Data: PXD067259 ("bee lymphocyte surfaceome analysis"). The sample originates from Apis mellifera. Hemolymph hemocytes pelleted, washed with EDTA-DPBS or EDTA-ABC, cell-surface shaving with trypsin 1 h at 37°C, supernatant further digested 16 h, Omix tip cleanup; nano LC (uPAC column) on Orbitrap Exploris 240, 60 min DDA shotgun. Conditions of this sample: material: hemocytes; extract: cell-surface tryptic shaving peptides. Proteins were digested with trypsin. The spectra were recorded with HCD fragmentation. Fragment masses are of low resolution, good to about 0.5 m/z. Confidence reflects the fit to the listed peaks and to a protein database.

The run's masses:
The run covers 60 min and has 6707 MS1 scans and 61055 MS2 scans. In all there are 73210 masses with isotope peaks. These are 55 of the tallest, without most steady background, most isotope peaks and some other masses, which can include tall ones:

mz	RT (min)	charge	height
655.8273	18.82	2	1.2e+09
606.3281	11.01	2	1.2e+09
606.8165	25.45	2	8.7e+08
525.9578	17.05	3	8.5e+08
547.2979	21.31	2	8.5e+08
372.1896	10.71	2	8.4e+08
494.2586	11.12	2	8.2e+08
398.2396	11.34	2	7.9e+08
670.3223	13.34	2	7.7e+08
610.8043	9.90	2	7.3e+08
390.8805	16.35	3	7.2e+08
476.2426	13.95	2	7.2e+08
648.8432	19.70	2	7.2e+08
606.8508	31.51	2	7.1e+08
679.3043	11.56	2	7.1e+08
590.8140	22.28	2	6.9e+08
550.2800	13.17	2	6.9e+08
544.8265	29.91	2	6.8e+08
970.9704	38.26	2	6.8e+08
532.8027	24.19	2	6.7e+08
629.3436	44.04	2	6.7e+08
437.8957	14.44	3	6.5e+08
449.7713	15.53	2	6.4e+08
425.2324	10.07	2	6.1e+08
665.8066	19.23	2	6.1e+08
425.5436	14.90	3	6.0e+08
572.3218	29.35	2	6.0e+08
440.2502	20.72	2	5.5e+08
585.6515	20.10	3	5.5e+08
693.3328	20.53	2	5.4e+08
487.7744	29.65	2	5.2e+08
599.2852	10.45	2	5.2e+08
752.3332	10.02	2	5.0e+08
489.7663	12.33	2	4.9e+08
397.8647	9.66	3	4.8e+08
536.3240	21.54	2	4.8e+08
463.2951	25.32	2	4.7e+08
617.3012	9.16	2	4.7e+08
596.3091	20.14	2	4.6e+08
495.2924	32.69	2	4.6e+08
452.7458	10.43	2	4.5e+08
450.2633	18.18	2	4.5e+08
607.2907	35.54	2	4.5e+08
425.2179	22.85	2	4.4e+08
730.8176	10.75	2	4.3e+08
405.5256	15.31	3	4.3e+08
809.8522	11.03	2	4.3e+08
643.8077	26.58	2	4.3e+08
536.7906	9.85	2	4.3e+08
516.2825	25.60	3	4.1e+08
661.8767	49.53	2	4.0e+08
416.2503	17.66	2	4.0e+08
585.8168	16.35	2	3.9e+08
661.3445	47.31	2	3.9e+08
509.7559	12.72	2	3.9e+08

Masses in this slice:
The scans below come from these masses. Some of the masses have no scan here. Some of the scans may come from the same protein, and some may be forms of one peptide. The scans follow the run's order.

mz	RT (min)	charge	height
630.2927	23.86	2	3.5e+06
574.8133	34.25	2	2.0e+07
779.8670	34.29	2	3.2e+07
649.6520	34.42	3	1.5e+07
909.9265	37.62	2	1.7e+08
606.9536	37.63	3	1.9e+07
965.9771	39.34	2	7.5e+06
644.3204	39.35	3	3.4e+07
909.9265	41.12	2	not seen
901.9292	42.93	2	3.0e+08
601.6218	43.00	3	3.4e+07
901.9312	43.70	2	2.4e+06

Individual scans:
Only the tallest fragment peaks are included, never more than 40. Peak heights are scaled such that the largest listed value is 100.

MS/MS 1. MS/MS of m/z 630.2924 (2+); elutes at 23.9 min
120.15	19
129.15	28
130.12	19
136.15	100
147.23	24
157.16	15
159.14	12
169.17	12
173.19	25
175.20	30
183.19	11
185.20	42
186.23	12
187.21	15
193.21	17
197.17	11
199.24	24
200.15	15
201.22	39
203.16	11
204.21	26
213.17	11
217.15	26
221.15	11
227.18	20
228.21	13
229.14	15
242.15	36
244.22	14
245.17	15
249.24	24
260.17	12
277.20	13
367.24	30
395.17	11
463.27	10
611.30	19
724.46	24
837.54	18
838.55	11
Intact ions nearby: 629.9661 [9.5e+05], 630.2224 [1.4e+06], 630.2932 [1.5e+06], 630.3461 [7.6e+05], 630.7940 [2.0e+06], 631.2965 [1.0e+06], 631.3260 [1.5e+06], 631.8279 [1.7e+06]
Assignment: DSGYLIDEYGK (0.99)
Assignments:
| m/z | ion |
|---|---|
| 129.15 | y1-18 |
| 136.15 | Imm-Y |
| 147.23 | y1 |
| 175.20 | a2 |
| 185.20 | b2-18 |
| 187.21 | y2-17 |
| 203.16 | b2 |
| 204.21 | y2 |
| 242.15 | b3-18 |
| 260.17 | b3 |
| 367.24 | y3 |
| 395.17 | a4 |
| 611.30 | y5 |
| 724.46 | y6 |
| 837.54 | y7 |
| 838.55 | y7 iso1 |

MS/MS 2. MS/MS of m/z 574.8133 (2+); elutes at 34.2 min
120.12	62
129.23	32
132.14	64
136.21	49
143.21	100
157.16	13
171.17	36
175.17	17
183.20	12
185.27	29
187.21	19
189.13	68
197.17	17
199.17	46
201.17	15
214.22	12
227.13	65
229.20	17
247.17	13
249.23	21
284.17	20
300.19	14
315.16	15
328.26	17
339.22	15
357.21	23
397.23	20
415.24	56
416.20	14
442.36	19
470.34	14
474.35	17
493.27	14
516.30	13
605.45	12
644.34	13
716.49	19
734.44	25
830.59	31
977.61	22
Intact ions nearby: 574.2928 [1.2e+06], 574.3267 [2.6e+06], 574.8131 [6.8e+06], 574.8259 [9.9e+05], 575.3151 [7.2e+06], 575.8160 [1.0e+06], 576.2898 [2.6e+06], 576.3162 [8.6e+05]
Assignment: KIDIYTPEGL (0.99)
Assignments:
| m/z | ion |
|---|---|
| 132.14 | y1 |
| 136.21 | Imm-Y |
| 171.17 | y2-18 |
| 189.13 | y2 |
| 214.22 | a2 |
| 300.19 | y3-18 |
| 339.22 | b3-18 |
| 357.21 | b3 |
| 397.23 | y4-18 |
| 415.24 | y4 |
| 416.20 | y4 iso1 |
| 442.36 | a4 |
| 470.34 | b4 |
| 516.30 | y5 |
| 716.49 | b6-18 |
| 734.44 | b6 |

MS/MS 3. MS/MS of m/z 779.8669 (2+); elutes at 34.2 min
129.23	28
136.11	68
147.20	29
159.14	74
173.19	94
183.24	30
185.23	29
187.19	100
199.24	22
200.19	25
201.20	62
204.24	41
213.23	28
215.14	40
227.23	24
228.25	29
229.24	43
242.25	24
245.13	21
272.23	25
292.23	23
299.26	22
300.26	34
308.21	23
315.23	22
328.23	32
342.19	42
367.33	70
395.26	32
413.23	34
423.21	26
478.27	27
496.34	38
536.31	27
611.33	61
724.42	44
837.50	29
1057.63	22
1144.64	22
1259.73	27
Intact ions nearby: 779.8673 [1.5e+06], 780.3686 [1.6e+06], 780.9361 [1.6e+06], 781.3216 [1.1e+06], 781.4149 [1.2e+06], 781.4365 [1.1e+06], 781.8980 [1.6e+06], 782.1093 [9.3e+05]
Relative to scan 1, the neutral mass is about 299.15 Da heavier. Shared peaks include scan 1's y1, y2, y3, y5, y6 and y7.
Assignment: DAIDSGYLIDEYGK (0.99)
Assignments:
| m/z | ion |
|---|---|
| 129.23 | y1-18 |
| 136.11 | Imm-Y |
| 147.20 | y1 |
| 159.14 | a2 |
| 187.19 | b2 |
| 204.24 | y2 |
| 272.23 | a3 |
| 300.26 | b3 |
| 367.33 | y3 |
| 478.27 | y4-18 |
| 496.34 | y4 |
| 611.33 | y5 |
| 724.42 | y6 |
| 837.50 | y7 |
| 1057.63 | y9 |
| 1144.64 | y10 |
| 1259.73 | y11 |

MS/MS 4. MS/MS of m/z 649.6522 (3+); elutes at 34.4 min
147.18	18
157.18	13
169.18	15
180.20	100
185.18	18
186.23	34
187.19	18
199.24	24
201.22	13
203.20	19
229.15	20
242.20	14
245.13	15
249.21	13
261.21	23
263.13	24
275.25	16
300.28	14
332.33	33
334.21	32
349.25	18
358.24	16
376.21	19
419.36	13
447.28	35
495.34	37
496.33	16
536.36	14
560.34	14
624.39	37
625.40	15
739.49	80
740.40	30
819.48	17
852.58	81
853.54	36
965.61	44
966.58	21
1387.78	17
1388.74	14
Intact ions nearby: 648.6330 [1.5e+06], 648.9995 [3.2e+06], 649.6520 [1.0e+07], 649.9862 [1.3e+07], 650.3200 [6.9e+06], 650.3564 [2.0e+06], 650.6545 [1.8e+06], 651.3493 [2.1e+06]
Assignment: LM[+15.9949]DAIDSGYLIDEYGKK (0.99)
Assignments:
| m/z | ion |
|---|---|
| 147.18 | y1 |
| 261.21 | b2 |
| 275.25 | y2 |
| 332.33 | y3 |
| 358.24 | b3-18 |
| 376.21 | b3 |
| 447.28 | b4 |
| 495.34 | y4 |
| 496.33 | y4 iso1 |
| 560.34 | b5 |
| 624.39 | y5 |
| 625.40 | y5 iso1 |
| 739.49 | y6 |
| 740.40 | y6 iso1 |
| 819.48 | b8 |
| 852.58 | y7 |
| 853.54 | y7 iso1 |
| 965.61 | y8 |
| 966.58 | y8 iso1 |
| 1387.78 | y12 |
| 1388.74 | y12 iso1 |

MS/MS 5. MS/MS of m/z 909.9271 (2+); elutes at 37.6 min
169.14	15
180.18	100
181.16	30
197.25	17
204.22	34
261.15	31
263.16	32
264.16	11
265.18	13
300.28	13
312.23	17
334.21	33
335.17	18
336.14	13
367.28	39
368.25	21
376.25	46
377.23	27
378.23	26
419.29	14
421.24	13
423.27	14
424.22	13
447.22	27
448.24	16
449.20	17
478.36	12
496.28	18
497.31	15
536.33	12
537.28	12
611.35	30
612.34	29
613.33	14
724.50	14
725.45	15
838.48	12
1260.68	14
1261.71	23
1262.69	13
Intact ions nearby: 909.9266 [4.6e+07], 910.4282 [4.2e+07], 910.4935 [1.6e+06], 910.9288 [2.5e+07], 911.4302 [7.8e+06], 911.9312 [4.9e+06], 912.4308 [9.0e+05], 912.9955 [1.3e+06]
Compared with scan 4, this peptide measures about 128.10 Da lighter. The peaks in common include scan 4's b2, b3 and b4. Shifted by that mass: that scan's y3 to 204.22 (y2 here), y4 to 367.28 (y3 here), y5 to 496.28 (y4 here), y6 to 611.35 (y5 here), y7 to 724.50 (y6 here).
Assignment: LM[+15.9949]DAIDSGYLIDEYGK (0.99)
Assignments:
| m/z | ion |
|---|---|
| 204.22 | y2 |
| 261.15 | b2 |
| 367.28 | y3 |
| 376.25 | b3 |
| 419.29 | a4 |
| 447.22 | b4 |
| 478.36 | y4-18 |
| 496.28 | y4 |
| 611.35 | y5 |
| 724.50 | y6 |

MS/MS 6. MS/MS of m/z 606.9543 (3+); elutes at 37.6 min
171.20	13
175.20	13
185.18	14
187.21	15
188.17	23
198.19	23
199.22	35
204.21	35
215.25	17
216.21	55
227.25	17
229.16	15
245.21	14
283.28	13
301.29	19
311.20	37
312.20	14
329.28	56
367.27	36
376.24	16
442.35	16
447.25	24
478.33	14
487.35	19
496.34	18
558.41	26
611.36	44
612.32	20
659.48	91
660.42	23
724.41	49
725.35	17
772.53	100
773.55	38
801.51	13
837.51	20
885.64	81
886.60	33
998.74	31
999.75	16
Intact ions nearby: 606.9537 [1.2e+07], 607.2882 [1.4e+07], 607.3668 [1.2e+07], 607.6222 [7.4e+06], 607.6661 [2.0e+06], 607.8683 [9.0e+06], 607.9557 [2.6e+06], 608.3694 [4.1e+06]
Same neutral mass as scan 5, at another charge and at about the same time. The peaks in common include that scan's b3, b4, y2, y3, y4, y5 and y6.
Assignment: LM[+15.9949]DAIDSGYLIDEYGK (0.99)
Assignments:
| m/z | ion |
|---|---|
| 187.21 | y2-17 |
| 204.21 | y2 |
| 367.27 | y3 |
| 376.24 | b3 |
| 447.25 | b4 |
| 478.33 | y4-18 |
| 496.34 | y4 |
| 611.36 | y5 |
| 612.32 | y5 iso1 |
| 724.41 | y6 |
| 725.35 | y6 iso1 |
| 837.51 | y7 |

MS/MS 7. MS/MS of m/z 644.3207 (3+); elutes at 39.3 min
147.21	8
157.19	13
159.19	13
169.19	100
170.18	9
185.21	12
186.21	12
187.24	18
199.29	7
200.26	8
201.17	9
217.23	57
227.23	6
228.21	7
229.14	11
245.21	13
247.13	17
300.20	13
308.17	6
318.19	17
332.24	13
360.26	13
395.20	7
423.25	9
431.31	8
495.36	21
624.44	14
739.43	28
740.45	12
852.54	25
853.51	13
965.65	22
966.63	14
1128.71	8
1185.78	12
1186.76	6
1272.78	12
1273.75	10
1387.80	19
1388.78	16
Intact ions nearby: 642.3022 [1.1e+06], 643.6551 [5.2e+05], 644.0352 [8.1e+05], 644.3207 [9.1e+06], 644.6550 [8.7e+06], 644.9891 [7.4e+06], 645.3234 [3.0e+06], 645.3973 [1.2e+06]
Compared with scan 4, this peptide measures about 15.99 Da lighter. Shared peaks include that scan's y1, y4, y5, y6, y7, y8 and y12. Shifted by that mass: scan 4's b2 to 245.21, b3 to 360.26, b4 to 431.31.
Assignment: LMDAIDSGYLIDEYGKK (0.99)
Assignments:
| m/z | ion |
|---|---|
| 147.21 | y1 |
| 217.23 | a2 |
| 227.23 | b2-18 |
| 228.21 | b2-17 |
| 245.21 | b2 |
| 332.24 | y3 or a3 |
| 360.26 | b3 |
| 431.31 | b4 |
| 495.36 | y4 |
| 624.44 | y5 |
| 739.43 | y6 |
| 740.45 | y6 iso1 |
| 852.54 | y7 |
| 853.51 | y7 iso1 |
| 965.65 | y8 |
| 966.63 | y8 iso1 |
| 1128.71 | y9 |
| 1185.78 | y10 |
| 1186.76 | y10 iso1 |
| 1272.78 | y11 |
| 1273.75 | y11 iso1 |
| 1387.80 | y12 |
| 1388.78 | y12 iso1 |

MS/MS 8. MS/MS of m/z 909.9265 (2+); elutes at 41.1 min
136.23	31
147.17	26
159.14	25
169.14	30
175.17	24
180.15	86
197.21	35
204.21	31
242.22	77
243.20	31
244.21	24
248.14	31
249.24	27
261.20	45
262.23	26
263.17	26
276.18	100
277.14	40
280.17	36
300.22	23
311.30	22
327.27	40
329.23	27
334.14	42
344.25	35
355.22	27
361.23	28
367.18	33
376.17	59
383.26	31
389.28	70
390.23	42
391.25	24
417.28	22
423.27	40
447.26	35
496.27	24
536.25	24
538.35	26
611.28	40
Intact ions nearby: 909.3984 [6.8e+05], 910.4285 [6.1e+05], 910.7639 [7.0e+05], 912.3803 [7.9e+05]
The same precursor as scan 5, but 4 min later. Recurring here: that scan's b2, b3, b4, y2, y3, y4 and y5.
Assignment: LM[+15.9949]DAIDSGYLIDEYGK (0.99)
Assignments:
| m/z | ion |
|---|---|
| 136.23 | Imm-Y |
| 147.17 | y1 |
| 204.21 | y2 |
| 261.20 | b2 |
| 367.18 | y3 |
| 376.17 | b3 |
| 447.26 | b4 |
| 496.27 | y4 |
| 611.28 | y5 |

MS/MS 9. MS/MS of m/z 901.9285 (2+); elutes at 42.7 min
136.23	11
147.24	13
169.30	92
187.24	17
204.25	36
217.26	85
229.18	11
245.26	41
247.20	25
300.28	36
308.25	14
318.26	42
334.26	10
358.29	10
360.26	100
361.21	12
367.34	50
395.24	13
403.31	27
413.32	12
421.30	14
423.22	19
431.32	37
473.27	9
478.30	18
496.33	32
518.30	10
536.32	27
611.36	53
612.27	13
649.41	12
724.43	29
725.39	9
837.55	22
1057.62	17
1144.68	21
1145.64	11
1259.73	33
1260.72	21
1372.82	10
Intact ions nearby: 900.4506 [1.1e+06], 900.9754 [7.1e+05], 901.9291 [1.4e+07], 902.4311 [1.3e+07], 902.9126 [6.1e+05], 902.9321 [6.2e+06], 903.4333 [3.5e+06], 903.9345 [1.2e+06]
Relative to scan 8, this peptide measures about 16.00 Da lighter. The peaks in common include that scan's y1, y2, y3, y4 and y5. Shifted by that mass: scan 8's b2 to 245.26, b3 to 360.26, b4 to 431.32.
Assignment: LMDAIDSGYLIDEYGK (0.99)
Assignments:
| m/z | ion |
|---|---|
| 136.23 | Imm-Y |
| 147.24 | y1 |
| 187.24 | y2-17 |
| 204.25 | y2 |
| 217.26 | a2 |
| 245.26 | b2 |
| 360.26 | b3 |
| 361.21 | b3 iso1 |
| 367.34 | y3 |
| 403.31 | a4 |
| 413.32 | b4-18 |
| 431.32 | b4 |
| 478.30 | y4-18 |
| 496.33 | y4 |
| 611.36 | y5 |
| 612.27 | y5 iso1 |
| 724.43 | y6 |
| 725.39 | y6 iso1 |
| 837.55 | y7 |
| 1057.62 | y9 |
| 1144.68 | y10 |
| 1145.64 | y10 iso1 |
| 1259.73 | y11 |
| 1260.72 | y11 iso1 |
| 1372.82 | y12 |

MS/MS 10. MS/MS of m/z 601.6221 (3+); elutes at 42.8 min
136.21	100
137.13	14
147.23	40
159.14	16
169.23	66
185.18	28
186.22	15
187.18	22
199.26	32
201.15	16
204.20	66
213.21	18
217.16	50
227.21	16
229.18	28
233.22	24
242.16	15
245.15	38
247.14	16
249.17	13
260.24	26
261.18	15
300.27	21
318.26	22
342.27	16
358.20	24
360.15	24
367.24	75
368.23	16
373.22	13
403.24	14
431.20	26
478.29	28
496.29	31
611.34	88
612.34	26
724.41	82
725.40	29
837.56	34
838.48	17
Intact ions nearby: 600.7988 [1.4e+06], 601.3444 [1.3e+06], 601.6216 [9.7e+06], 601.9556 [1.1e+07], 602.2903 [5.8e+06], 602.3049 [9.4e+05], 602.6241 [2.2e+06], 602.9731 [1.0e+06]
The same neutral mass as scan 9, in a different charge state and at about the same time. Shared peaks include scan 9's b4, y1, y2, y3, y4, y5, y6 and y7.
Assignment: LMDAIDSGYLIDEYGK (0.99)
Assignments:
| m/z | ion |
|---|---|
| 136.21 | Imm-Y |
| 147.23 | y1 |
| 187.18 | y2-17 |
| 204.20 | y2 |
| 217.16 | a2 |
| 227.21 | b2-18 |
| 245.15 | b2 |
| 342.27 | b3-18 |
| 360.15 | b3 |
| 367.24 | y3 |
| 368.23 | y3 iso1 |
| 403.24 | a4 |
| 431.20 | b4 |
| 478.29 | y4-18 |
| 496.29 | y4 |
| 611.34 | y5 |
| 612.34 | y5 iso1 |
| 724.41 | y6 |
| 725.40 | y6 iso1 |
| 837.56 | y7 |
| 838.48 | y7 iso1 |

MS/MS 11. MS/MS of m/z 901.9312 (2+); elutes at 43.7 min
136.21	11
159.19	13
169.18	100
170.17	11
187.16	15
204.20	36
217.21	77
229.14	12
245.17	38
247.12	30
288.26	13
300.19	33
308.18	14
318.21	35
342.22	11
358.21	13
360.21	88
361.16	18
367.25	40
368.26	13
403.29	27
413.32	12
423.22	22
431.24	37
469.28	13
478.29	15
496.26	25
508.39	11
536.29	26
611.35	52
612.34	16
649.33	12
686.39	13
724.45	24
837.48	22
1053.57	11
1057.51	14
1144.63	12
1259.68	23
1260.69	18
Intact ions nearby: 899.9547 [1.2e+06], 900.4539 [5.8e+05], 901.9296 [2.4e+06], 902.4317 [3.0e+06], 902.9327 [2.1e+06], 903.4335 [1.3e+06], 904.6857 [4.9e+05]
The same neutral mass as scan 10, at another charge. The peaks in common include that scan's b3, b4, y2, y3, y4, y5, y6 and y7.
Assignment: LMDAIDSGYLIDEYGK (0.99)
Assignments:
| m/z | ion |
|---|---|
| 136.21 | Imm-Y |
| 187.16 | y2-17 |
| 204.20 | y2 |
| 217.21 | a2 |
| 245.17 | b2 |
| 342.22 | b3-18 |
| 360.21 | b3 |
| 361.16 | b3 iso1 |
| 367.25 | y3 |
| 368.26 | y3 iso1 |
| 403.29 | a4 |
| 413.32 | b4-18 |
| 431.24 | b4 |
| 478.29 | y4-18 |
| 496.26 | y4 |
| 611.35 | y5 |
| 612.34 | y5 iso1 |
| 724.45 | y6 |
| 837.48 | y7 |
| 1057.51 | y9 |
| 1144.63 | y10 |
| 1259.68 | y11 |
| 1260.69 | y11 iso1 |

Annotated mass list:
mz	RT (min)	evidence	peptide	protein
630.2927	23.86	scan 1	DSGYLIDEYGK	Hex70c
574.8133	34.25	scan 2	KIDIYTPEGL	Hex70c
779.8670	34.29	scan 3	DAIDSGYLIDEYGK	Hex70c
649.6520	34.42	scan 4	LM[+15.9949]DAIDSGYLIDEYGKK	Hex70c
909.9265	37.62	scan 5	LM[+15.9949]DAIDSGYLIDEYGK	Hex70c
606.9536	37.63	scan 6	LM[+15.9949]DAIDSGYLIDEYGK	Hex70c
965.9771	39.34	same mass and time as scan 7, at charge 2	LMDAIDSGYLIDEYGKK	Hex70c
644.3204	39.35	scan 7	LMDAIDSGYLIDEYGKK	Hex70c
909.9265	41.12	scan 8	LM[+15.9949]DAIDSGYLIDEYGK	Hex70c
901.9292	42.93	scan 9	LMDAIDSGYLIDEYGK	Hex70c
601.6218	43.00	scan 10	LMDAIDSGYLIDEYGK	Hex70c
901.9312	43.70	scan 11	LMDAIDSGYLIDEYGK	Hex70c

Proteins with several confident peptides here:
- Scans 1, 2, 3, 4, 5, 6, 7, 8, 9, 10 and 11: 5 peptides of Hexamerin 70c (Hex70c, A0A8U1C2Y4). These scans cover residues 336-361 of its 686 residues.